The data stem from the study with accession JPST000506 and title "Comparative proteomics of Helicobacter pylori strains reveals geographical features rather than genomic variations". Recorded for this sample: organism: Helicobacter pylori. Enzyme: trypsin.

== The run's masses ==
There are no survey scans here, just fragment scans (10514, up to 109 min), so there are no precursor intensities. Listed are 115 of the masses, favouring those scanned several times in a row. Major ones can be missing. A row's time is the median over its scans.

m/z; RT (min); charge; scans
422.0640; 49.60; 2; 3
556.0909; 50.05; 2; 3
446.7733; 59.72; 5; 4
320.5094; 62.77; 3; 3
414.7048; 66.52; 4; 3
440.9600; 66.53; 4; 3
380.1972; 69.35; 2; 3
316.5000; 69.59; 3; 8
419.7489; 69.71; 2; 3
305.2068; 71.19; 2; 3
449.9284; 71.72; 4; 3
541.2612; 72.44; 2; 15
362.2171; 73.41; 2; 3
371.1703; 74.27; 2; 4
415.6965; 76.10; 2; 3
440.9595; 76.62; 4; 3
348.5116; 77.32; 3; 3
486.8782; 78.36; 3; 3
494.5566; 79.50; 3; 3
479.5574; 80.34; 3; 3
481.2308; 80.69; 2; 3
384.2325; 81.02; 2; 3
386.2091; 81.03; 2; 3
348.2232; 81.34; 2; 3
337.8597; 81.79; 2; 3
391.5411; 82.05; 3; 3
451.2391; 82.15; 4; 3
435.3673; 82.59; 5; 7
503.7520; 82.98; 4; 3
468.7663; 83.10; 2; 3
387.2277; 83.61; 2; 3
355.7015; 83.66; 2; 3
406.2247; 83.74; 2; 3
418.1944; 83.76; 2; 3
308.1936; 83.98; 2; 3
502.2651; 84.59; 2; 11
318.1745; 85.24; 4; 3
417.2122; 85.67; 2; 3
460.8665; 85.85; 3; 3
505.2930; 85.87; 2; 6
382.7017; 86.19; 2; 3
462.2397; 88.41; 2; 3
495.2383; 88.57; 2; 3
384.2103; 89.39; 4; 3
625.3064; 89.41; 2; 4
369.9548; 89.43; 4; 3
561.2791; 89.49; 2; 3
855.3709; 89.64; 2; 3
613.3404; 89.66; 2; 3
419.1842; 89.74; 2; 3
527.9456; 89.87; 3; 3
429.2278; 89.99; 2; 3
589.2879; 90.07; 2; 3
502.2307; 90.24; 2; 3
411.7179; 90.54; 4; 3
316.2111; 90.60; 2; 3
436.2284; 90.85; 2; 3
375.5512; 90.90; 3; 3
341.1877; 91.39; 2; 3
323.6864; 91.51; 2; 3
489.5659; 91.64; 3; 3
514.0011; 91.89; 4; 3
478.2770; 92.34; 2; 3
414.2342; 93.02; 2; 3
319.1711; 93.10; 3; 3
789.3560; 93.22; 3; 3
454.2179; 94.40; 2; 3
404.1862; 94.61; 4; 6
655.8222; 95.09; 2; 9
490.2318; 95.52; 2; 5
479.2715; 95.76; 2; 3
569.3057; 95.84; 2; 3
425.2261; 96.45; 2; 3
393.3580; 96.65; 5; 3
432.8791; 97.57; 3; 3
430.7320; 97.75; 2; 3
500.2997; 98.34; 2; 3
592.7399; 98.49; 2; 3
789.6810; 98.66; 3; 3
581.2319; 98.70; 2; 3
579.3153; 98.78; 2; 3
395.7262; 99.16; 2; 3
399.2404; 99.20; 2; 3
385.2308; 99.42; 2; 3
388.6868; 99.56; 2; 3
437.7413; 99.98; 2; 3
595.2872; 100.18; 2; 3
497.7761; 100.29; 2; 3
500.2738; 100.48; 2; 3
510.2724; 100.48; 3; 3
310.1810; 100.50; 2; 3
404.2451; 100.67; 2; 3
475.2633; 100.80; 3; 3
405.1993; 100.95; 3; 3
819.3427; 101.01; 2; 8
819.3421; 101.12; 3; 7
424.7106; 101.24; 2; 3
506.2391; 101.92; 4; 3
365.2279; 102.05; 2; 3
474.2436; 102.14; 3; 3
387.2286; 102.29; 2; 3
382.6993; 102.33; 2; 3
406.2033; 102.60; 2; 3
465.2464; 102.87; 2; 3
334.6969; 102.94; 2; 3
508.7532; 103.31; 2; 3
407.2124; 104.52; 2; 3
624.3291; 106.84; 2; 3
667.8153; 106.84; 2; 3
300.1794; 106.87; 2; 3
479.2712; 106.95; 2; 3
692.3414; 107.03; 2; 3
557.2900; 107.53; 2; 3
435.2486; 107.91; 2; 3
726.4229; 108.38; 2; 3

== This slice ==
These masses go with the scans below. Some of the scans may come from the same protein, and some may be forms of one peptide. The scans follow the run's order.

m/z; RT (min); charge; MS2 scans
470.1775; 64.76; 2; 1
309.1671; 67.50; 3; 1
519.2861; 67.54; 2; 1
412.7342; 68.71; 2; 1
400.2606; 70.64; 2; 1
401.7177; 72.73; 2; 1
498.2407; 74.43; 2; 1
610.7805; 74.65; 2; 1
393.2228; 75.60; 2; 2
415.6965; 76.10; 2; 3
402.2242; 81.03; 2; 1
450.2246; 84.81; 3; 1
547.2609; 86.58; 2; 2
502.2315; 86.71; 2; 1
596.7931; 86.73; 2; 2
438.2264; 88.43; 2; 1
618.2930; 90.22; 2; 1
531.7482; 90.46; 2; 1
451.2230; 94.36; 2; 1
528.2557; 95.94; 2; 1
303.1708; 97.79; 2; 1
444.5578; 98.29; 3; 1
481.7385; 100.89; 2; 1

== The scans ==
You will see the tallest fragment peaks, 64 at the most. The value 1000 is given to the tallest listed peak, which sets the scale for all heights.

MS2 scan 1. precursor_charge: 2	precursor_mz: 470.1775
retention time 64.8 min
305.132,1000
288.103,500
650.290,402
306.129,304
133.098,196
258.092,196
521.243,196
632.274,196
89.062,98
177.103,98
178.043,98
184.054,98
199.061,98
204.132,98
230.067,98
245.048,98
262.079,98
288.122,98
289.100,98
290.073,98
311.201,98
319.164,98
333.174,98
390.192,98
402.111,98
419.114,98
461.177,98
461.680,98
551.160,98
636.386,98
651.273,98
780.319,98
Possible peptides:
1. C(cam)EEMGEGK | high, 99%
Identified fragments:
650.290	y6
521.243	y5
632.274	y6-H2O
204.132	y2
262.079	a2
290.073	b2
333.174	y3
390.192	y4
419.114	b3
461.177	prec-H2O²⁺
461.680	prec-NH3²⁺

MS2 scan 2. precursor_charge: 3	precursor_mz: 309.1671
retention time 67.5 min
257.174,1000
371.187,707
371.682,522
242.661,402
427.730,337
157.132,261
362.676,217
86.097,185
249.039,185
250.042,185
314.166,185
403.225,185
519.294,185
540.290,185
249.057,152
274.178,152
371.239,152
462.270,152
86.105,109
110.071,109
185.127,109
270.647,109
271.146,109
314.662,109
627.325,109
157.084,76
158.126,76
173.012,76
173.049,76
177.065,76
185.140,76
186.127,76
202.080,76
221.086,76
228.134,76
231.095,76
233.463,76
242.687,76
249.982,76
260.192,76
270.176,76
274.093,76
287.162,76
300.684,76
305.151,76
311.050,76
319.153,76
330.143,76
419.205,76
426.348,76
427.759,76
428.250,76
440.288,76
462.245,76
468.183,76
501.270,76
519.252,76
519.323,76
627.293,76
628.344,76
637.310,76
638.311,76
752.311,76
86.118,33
Possible peptides:
1. ALNSHEVR | high, 99%
Identified fragments:
371.187	y6²⁺
371.682	y6²⁺ M+1
427.730	y7²⁺
157.132	a2
362.676	y6-NH3²⁺
86.097	imm(L/I)
314.166	y5²⁺
403.225	y3
540.290	y4
110.071	imm(H)
185.127	b2
270.647	y4²⁺
627.325	y5
305.151	y5-H2O²⁺
419.205	y7-NH3²⁺
468.183	int NSHE

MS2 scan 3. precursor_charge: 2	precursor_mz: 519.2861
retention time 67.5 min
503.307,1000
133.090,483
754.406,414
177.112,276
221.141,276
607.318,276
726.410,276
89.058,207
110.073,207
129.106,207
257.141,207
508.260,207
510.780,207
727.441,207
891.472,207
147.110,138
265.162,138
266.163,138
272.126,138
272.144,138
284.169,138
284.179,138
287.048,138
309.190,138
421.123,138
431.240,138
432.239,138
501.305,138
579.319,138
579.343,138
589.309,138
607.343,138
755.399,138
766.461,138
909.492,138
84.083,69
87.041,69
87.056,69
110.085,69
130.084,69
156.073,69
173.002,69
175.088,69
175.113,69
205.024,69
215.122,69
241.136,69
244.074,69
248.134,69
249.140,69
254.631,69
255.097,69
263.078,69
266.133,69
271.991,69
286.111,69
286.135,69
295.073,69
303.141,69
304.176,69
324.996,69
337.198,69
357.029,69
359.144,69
Possible peptides:
1. RDHVVFHK | high, 99%
Identified fragments:
754.406	b6
726.410	a6
110.073	imm(H)
129.106	y1-H2O
257.141	y4-NH3²⁺
508.260	b4
510.780	prec-NH3²⁺
891.472	b7
147.110	y1
266.163	y2-H2O
272.144	b2
284.169	y2
431.240	y3
432.239	y7-H2O²⁺
579.343	a5
589.309	b5-H2O
607.343	b5
755.399	b6 M+1
766.461	y6
84.083	imm(K-NH3)
130.084	y1-NH3
254.631	b4²⁺
304.176	b5²⁺

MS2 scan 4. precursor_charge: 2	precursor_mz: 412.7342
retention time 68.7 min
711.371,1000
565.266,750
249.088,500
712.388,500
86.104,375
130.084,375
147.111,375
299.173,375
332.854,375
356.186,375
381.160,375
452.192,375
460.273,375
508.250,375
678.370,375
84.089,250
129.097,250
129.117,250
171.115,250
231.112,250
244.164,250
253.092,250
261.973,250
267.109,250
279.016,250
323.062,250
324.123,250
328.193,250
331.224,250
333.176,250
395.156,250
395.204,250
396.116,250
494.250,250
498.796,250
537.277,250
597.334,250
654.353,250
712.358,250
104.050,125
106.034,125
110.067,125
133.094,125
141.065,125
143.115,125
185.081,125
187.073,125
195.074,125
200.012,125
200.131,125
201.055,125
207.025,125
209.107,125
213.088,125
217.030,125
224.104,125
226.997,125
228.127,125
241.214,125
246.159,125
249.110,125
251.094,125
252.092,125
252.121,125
Possible peptides:
1. LGGHEAIK | high, 99%
Identified fragments:
711.371	y7
565.266	b6
130.084	y1-NH3
147.111	y1
299.173	y5²⁺
356.186	y7²⁺
460.273	y4
678.370	b7
171.115	b2
324.123	int GHE
331.224	y3
494.250	b5
537.277	a6
597.334	y5
654.353	y6
143.115	a2
200.131	a3
228.127	b3

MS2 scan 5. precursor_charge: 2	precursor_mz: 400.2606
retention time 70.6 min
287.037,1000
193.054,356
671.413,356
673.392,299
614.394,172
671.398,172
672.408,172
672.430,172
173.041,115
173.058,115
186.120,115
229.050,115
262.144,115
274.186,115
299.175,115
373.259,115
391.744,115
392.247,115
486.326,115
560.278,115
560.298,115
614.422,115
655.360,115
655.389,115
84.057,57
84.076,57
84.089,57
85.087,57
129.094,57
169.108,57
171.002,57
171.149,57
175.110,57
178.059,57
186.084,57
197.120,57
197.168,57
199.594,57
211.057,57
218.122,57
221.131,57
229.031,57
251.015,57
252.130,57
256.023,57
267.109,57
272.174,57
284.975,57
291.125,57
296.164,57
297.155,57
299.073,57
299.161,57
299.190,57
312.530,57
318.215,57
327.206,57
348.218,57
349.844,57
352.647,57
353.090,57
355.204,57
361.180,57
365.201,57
Possible peptides:
1. KGQIVVR | high, 99%
Identified fragments:
671.413	y6
614.394	y5
672.408	y6 M+1
186.120	b2
274.186	y2
373.259	y3
391.744	prec-NH3²⁺
392.247	prec-NH3²⁺ M+1
486.326	y4
296.164	b3-H2O
297.155	b3-NH3
299.190	y5-NH3²⁺

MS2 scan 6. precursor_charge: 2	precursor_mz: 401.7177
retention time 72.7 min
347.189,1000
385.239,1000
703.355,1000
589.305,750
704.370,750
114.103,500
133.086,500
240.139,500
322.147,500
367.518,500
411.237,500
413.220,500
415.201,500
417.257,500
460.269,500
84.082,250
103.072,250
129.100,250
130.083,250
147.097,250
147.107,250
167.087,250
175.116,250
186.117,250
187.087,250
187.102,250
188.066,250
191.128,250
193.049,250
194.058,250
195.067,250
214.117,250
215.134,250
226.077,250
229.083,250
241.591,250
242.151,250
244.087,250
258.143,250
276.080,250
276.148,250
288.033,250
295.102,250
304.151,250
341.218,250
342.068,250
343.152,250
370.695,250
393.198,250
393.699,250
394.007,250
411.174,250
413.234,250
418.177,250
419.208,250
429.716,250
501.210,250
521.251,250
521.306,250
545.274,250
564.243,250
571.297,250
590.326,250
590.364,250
Possible peptides:
1. VNEIAEK | fairly high, 95%
Identified fragments:
347.189	y3
703.355	y6
589.305	y5
704.370	y6 M+1
460.269	y4
84.082	imm(K-NH3)
129.100	y1-H2O
130.083	y1-NH3
147.107	y1
186.117	a2
214.117	b2
258.143	y2-H2O
276.148	y2
343.152	b3
393.198	prec-NH3²⁺
393.699	prec-NH3²⁺ M+1
571.297	y5-H2O

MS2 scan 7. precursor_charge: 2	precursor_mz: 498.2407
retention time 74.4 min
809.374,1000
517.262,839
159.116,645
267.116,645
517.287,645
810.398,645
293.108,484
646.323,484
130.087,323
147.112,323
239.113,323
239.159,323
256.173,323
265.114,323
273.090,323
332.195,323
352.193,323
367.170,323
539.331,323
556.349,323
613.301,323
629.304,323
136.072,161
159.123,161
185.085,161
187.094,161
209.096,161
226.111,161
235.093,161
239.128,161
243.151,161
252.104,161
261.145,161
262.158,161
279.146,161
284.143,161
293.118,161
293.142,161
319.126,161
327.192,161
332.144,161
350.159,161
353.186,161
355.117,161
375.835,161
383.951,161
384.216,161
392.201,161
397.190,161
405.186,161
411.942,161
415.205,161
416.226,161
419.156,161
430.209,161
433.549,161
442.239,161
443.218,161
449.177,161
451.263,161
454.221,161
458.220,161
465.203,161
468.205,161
Possible peptides:
1. SVYEGQANK | fairly high, 85%
2. other | very low, 15%
Identified fragments:
809.374	y7
517.262	y5
159.116	a2
646.323	y6
130.087	y1-NH3
147.112	y1
332.195	y3
629.304	y6-NH3
261.145	y2
350.159	b3
405.186	y7²⁺
442.239	y4-H2O
443.218	y4-NH3

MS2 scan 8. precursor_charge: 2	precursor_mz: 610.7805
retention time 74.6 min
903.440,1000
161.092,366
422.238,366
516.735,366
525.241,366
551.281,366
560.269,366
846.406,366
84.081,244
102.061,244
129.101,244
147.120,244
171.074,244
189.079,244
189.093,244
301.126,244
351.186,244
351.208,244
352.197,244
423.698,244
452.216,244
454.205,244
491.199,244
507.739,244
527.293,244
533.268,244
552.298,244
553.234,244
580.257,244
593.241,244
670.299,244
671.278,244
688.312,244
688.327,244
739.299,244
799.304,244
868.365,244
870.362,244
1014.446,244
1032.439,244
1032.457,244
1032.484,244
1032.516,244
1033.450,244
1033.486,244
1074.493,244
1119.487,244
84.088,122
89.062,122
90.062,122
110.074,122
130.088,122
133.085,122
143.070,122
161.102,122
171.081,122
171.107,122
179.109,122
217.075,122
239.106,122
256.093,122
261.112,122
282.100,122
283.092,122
Possible peptides:
1. TSEGGTHEAGFK | high, 99%
Identified fragments:
903.440	y9
161.092	a2
422.238	y4
516.735	y10²⁺
551.281	y5
560.269	y11²⁺
846.406	y8
84.081	imm(K-NH3)
129.101	y1-H2O
171.074	b2-H2O
189.093	b2
351.208	y3
423.698	y8²⁺
452.216	y9²⁺
507.739	y10-H2O²⁺
533.268	y5-H2O
670.299	b7
688.327	y6
799.304	b8
870.362	b9
1014.446	y10-H2O
1032.484	y10
1033.486	y10 M+1
1119.487	y11
110.074	imm(H)
130.088	y1-NH3

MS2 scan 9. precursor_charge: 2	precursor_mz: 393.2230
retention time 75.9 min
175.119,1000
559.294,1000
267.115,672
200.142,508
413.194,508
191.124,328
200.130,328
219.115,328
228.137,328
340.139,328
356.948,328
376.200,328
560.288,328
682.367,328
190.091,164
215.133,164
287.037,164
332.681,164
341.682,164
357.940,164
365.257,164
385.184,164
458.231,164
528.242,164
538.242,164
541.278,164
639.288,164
Possible peptides: unknown

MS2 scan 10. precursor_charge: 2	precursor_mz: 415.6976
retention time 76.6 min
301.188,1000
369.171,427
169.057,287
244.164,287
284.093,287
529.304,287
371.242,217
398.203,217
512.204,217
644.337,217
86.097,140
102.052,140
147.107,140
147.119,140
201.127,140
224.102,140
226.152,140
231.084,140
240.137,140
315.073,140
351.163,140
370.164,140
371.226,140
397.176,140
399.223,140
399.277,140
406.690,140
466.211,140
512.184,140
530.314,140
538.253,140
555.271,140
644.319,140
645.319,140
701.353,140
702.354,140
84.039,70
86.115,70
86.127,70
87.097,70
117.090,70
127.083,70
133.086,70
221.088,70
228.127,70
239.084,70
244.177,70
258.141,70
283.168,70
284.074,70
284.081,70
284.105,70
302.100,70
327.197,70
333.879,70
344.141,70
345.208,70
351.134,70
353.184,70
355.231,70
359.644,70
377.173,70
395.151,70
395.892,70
Possible peptides:
1. EGDLDGPK | high, 99%
Identified fragments:
301.188	y3
169.057	b2-H2O
244.164	y2
284.093	b3-H2O
529.304	y5
398.203	y4-H2O
512.204	b5-H2O
86.097	imm(L/I)
102.052	a1
147.107	y1
226.152	y2-H2O
351.163	y7²⁺
397.176	b4-H2O
406.690	prec-H2O²⁺
530.314	y5 M+1
644.319	y6
701.353	y7
302.100	b3
344.141	int DLD

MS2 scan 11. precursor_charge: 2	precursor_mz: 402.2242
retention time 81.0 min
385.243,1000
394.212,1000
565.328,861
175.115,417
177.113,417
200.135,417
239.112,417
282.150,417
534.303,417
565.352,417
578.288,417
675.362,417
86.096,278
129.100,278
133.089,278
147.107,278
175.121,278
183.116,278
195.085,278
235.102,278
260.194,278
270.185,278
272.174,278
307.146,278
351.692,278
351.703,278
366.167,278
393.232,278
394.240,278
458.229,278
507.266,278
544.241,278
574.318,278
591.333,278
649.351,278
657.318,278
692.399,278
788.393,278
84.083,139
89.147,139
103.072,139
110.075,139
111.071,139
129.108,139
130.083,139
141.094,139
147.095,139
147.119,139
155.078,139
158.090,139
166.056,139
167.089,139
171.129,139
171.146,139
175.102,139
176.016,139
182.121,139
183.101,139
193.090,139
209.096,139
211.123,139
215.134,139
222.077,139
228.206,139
Possible peptides:
1. THAYALK | fairly high, 85%
2. other | very low, 15%
Identified fragments:
565.328	y5
239.112	b2
282.150	a3
86.096	imm(L/I)
129.100	y1-H2O
147.107	y1
260.194	y2
351.703	y6²⁺
544.241	b5
657.318	b6
84.083	imm(K-NH3)
130.083	y1-NH3
211.123	a2

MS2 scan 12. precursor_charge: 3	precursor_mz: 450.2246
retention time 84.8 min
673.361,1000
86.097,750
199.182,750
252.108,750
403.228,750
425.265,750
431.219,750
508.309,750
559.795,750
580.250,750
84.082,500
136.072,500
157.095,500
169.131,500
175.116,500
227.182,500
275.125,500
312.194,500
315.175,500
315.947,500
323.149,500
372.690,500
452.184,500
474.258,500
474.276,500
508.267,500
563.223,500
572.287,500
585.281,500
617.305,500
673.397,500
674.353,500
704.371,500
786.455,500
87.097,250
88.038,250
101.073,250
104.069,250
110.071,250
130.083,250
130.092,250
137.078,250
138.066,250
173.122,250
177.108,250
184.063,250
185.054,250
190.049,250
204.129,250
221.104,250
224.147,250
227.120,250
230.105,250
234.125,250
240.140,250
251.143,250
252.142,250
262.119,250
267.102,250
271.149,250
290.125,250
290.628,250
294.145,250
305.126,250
Possible peptides:
1. NHAEQPVM(ox)IHR isolated at M+1 | high, 99%
Identified fragments:
86.097	imm(L/I)
252.108	b2
425.265	y3
580.250	b5
175.116	y1
323.149	b3
452.184	b4
563.223	b5-NH3
572.287	y4
617.305	y10²⁺
101.073	imm(Q)
110.071	imm(H)
290.628	b5²⁺
305.126	b3-H2O

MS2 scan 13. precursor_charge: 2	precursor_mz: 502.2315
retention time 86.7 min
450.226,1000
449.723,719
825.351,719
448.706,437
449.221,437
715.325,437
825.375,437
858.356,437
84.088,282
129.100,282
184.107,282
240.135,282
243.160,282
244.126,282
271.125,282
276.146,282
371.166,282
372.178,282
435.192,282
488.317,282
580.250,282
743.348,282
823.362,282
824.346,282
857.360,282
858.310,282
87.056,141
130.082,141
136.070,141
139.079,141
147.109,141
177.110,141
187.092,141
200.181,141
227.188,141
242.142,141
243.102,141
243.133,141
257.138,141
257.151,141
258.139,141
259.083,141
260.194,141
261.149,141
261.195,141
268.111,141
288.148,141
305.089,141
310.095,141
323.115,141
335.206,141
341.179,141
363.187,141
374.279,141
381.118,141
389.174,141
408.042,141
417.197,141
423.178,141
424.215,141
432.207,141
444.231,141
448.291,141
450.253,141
Possible peptides:
1. MREYYNK | fairly high, 90%
Identified fragments:
715.325	a5
129.100	y1-H2O
244.126	y2-NH3
271.125	b2-NH3
372.178	b5²⁺
580.250	b4
743.348	b5
857.360	b6
87.056	imm(N)
130.082	y1-NH3
147.109	y1
261.149	y2
288.148	b2
417.197	b3
424.215	y3

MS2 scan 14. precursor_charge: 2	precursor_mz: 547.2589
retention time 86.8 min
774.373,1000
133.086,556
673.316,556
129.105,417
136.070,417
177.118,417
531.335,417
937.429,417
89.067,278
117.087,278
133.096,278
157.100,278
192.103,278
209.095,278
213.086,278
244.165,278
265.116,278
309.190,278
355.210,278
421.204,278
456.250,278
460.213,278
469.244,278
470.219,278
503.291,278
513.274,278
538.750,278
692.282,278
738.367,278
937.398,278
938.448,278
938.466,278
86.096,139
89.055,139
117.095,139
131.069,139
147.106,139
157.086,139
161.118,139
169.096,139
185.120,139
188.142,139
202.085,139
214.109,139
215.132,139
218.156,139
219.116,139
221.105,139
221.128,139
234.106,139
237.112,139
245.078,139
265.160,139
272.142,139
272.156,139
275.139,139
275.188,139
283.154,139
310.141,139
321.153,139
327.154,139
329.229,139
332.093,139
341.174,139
Possible peptides:
1. GVYTC(cam)GTHAK | high, 99%
Identified fragments:
774.373	y7
673.316	y6
129.105	a2
937.429	y8
157.100	b2
355.210	y3
421.204	b4
456.250	y4
460.213	y8-H2O²⁺
513.274	y5
538.750	prec-NH3²⁺
218.156	y2

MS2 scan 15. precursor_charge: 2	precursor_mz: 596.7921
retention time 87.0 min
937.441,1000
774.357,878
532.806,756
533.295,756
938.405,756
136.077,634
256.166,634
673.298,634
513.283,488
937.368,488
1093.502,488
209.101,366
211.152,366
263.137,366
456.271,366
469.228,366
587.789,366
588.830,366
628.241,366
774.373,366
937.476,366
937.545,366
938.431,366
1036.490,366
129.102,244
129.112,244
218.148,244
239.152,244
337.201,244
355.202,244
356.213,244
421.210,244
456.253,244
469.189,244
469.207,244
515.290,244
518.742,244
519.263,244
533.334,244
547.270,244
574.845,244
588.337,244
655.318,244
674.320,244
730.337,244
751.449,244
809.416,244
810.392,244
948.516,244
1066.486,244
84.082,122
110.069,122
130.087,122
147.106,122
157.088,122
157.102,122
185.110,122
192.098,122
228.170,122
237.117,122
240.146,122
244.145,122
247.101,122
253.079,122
Compared with scan 14, this peptide measures about 99.07 Da heavier. Recurring here: that scan's y3, y4, y5, y7 and y8. Moved by the same mass: scan 14's b2 to 256.166 (b3 here).
Possible peptides:
1. VGVYTC(cam)GTHAK | high, 99%
Identified fragments:
937.441	y8
774.357	y7
136.077	imm(Y)
256.166	b3
673.298	y6
513.283	y5
1093.502	y10
587.789	prec-H2O²⁺
1036.490	y9
129.102	a2
218.148	y2
337.201	y3-H2O
355.202	y3
421.210	int GVYT
456.253	y4
469.207	y8²⁺
518.742	y9²⁺
547.270	y10²⁺
655.318	y6-H2O
84.082	imm(K-NH3)
110.069	imm(H)
130.087	y1-NH3
157.102	b2
228.170	a3

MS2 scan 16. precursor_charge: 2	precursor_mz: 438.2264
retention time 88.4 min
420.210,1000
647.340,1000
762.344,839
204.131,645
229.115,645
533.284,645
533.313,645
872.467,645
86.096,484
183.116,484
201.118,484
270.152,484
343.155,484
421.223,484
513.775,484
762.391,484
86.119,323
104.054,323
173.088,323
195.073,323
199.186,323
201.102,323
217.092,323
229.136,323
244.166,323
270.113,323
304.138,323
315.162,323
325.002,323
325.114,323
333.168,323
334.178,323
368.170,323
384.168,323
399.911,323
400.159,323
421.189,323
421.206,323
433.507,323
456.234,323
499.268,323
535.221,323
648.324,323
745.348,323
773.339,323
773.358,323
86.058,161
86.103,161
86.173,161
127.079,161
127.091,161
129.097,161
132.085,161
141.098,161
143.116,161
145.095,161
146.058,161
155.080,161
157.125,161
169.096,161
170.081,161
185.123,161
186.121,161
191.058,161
Possible peptides:
1. (ac)-SVGGISDAK | low, 55%
2. other | low, 45%
Identified fragments:
420.210	y4
647.340	y7
229.115	b2
533.284	y5
86.096	imm(L/I)
201.118	a2
343.155	b4
315.162	y3-H2O
333.168	y3
456.234	b5
129.097	y1-H2O

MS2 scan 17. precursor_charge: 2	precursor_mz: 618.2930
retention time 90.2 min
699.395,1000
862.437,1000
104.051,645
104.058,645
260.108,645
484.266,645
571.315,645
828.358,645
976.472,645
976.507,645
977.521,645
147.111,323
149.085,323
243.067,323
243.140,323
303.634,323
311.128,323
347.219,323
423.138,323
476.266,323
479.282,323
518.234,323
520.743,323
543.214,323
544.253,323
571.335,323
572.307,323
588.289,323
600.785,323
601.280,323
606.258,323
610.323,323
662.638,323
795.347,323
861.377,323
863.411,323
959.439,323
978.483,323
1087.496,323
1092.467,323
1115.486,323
Possible peptides:
1. MQNYQSHSIK | high, 99%
Identified fragments:
699.395	y6
862.437	y7
104.051	imm(M)
260.108	b2
484.266	y4
571.315	y5
976.472	y8
147.111	y1
347.219	y3
544.253	y9-NH3²⁺
959.439	y8-NH3
1087.496	y9-NH3

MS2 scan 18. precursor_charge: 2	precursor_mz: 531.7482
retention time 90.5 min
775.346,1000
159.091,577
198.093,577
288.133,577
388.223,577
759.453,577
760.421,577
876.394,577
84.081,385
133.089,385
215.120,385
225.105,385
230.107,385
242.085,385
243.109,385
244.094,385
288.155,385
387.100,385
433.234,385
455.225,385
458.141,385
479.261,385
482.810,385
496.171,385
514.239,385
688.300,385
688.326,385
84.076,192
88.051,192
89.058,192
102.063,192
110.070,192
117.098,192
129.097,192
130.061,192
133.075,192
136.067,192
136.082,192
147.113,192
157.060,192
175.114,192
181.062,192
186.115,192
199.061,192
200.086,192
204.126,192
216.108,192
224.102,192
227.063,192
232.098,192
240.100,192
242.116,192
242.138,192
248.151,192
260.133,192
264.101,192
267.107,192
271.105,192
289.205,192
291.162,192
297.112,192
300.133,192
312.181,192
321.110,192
Possible peptides:
1. WTSGENPSGK | fairly high, 90%
Identified fragments:
775.346	y8
159.091	imm(W)
288.133	b2
388.223	y4
876.394	y9
84.081	imm(K-NH3)
688.326	y7
147.113	y1
224.102	int PSG-H2O
242.116	int PSG
260.133	a2
291.162	y3

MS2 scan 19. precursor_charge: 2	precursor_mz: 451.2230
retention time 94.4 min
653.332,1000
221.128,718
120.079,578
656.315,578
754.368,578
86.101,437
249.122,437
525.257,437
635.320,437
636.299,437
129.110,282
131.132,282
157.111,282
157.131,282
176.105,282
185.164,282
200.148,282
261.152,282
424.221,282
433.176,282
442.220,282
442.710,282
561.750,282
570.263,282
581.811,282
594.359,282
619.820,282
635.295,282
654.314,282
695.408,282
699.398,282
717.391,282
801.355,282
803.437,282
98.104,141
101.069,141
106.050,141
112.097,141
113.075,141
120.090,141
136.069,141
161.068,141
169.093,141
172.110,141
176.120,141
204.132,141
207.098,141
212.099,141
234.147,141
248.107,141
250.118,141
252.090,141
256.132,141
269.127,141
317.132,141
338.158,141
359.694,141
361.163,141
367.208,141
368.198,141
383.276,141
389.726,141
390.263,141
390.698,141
Possible peptides:
1. FTQTYGGK | high, 99%
Identified fragments:
653.332	y6
221.128	a2
120.079	imm(F)
754.368	y7
249.122	b2
525.257	y5
635.320	y6-H2O
636.299	y6-NH3
261.152	y3
424.221	y4
442.220	prec-H2O²⁺
442.710	prec-NH3²⁺
101.069	imm(Q)
204.132	y2

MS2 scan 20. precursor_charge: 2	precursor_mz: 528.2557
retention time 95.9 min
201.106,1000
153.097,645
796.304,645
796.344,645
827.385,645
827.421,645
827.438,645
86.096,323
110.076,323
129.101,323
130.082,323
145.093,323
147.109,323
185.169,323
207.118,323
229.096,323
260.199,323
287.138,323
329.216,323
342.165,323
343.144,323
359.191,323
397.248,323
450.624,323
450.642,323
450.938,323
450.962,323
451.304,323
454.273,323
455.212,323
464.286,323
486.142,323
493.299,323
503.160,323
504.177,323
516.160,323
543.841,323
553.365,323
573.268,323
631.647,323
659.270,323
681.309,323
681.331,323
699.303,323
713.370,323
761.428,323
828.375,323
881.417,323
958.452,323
Possible peptides:
1. PMNC(cam)VGHIK | high, 99%
Identified fragments:
201.106	a2
796.304	b7
827.421	y7
86.096	imm(L/I)
129.101	y1-H2O
130.082	y1-NH3
147.109	y1
229.096	b2
260.199	y2
343.144	b3
397.248	y3
454.273	y4
455.212	b8²⁺
486.142	b4-NH3
503.160	b4
553.365	y5
659.270	b6
713.370	y6
958.452	y8

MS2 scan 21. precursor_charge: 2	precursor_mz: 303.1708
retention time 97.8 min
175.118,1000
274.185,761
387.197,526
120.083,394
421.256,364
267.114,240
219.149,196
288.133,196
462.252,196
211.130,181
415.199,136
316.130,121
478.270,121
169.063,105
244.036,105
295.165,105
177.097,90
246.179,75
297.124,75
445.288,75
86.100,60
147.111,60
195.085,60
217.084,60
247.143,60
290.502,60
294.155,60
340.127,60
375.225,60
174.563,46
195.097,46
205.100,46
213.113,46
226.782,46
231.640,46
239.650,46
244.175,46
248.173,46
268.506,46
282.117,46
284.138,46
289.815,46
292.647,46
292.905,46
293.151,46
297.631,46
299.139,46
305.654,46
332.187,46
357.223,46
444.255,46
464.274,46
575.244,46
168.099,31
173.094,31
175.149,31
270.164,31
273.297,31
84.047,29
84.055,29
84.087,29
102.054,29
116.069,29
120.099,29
Possible peptides: unknown

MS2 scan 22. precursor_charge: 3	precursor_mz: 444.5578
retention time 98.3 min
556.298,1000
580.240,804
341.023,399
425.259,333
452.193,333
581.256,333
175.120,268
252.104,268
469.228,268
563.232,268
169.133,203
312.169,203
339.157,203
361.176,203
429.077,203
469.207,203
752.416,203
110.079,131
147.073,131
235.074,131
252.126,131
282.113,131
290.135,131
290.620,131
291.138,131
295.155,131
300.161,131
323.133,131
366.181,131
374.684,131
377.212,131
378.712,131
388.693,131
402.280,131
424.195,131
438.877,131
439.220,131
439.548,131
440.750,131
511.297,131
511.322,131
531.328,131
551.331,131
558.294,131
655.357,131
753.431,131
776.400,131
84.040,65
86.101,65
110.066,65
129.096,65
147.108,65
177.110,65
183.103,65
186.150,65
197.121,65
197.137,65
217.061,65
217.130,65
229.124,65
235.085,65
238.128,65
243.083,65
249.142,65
Possible peptides:
1. NHAEQPVMIHR | high, 99%
Identified fragments:
556.298	y4
580.240	b5
425.259	y3
452.193	b4
175.120	y1
252.104	b2
563.232	b5-NH3
312.169	y2
339.157	b6²⁺
752.416	y6
282.113	b5-NH3²⁺
290.620	b5²⁺
295.155	a3
323.133	b3
388.693	b7²⁺
424.195	a4
438.877	prec-NH3³⁺
440.750	y7²⁺
655.357	y5
753.431	y6 M+1
235.085	b2-NH3

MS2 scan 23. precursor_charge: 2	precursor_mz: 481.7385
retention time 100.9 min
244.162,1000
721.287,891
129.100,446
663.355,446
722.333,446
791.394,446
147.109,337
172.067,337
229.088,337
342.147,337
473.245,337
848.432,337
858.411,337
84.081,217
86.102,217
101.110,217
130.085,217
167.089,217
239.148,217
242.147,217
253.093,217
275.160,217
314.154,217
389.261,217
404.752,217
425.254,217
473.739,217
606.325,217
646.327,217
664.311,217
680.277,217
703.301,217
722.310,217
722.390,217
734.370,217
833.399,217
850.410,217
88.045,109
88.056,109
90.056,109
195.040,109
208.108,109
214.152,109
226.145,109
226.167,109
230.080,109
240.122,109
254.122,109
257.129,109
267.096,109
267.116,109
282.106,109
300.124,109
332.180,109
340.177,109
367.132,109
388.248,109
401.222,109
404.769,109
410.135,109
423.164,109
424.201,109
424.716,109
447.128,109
Possible peptides:
1. NGGAGSMLQK | medium, 65%
2. NGGAGAM(ox)LQK | very low, 25%
The fragments do not clearly separate these candidates.
Identified fragments for the leading candidate:
129.100	y1-H2O
663.355	y6
791.394	y8
147.109	y1
172.067	b2
229.088	b3
848.432	y9
84.081	imm(K-NH3)
130.085	y1-NH3
275.160	y2
606.325	y5
646.327	y6-NH3
734.370	y7
282.106	b4-H2O
300.124	b4
332.180	y6²⁺
388.248	y3
424.716	y9²⁺

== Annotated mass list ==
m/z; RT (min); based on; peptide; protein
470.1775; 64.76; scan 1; C(cam)EEMGEGK; bipA
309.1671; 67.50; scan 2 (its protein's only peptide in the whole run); ALNSHEVR; a variant or close relative of nadC (rests on one peptide)
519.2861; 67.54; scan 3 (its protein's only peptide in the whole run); RDHVVFHK; site-specific DNA-methyltransferase (adenine-specific) (A0A496J5T8) (rests on one peptide)
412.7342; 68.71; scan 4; LGGHEAIK; rpsI
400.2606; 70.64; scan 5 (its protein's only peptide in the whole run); KGQIVVR; gmd (rests on one peptide)
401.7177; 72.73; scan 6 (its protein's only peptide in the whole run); VNEIAEK; Sodium:calcium antiporter (A0AB36S3F7) (rests on one peptide)
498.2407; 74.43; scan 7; SVYEGQANK; Tetratricopeptide repeat protein (A0AB36KEG4)
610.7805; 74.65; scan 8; TSEGGTHEAGFK; gyrB
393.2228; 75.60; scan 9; unknown; -
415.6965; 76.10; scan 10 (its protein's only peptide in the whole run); EGDLDGPK; Iron-sulfur cluster-binding protein (A0A438W3E0) (rests on one peptide)
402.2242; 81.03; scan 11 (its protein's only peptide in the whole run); THAYALK; tmk (rests on one peptide)
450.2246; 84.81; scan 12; NHAEQPVM(ox)IHR isolated at M+1; thrS
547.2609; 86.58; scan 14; GVYTC(cam)GTHAK; a variant or close relative of pepA
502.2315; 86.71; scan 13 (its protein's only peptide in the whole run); MREYYNK; SurA protein (A0AAW8XFV0) (rests on one peptide)
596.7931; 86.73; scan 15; VGVYTC(cam)GTHAK; a variant or close relative of pepA
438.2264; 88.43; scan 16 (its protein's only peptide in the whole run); (ac)-SVGGISDAK (uncertain); pyrD, if the peptide is right (rests on one peptide)
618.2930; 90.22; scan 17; MQNYQSHSIK; gyrB
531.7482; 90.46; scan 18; WTSGENPSGK; a variant or close relative of Vacuolating cytotoxin domain-containing protein (A0AAE7P9E8)
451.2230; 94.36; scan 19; FTQTYGGK; Vacuolating cytotoxin domain-containing protein (A0AAE7P9E8)
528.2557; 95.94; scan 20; PMNC(cam)VGHIK; thrS
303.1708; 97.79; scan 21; unknown; -
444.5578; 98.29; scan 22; NHAEQPVMIHR; thrS
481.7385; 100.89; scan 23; NGGAGSMLQK (uncertain); Outer membrane protein (A0AAE5NYF9), if the peptide is right

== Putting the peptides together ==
- Scans 8 and 17: 2 peptides of DNA gyrase subunit B (gyrB, P55992). These scans cover residues 1-10 and 275-286 of its 773 residues.
- Scans 12, 20 and 22: 2 peptides of Threonine--tRNA ligase (thrS, P56071). These scans cover residues 307-315 and 477-487 of its 612 residues.
- Scans 14 and 15: 2 peptides of Cytosol aminopeptidase (pepA, O25294) or of its close relatives.
- Scans 18 and 19: 2 peptides of Vacuolating cytotoxin domain-containing protein (HG562_03850, A0AAE7P9E8) or of its close relatives.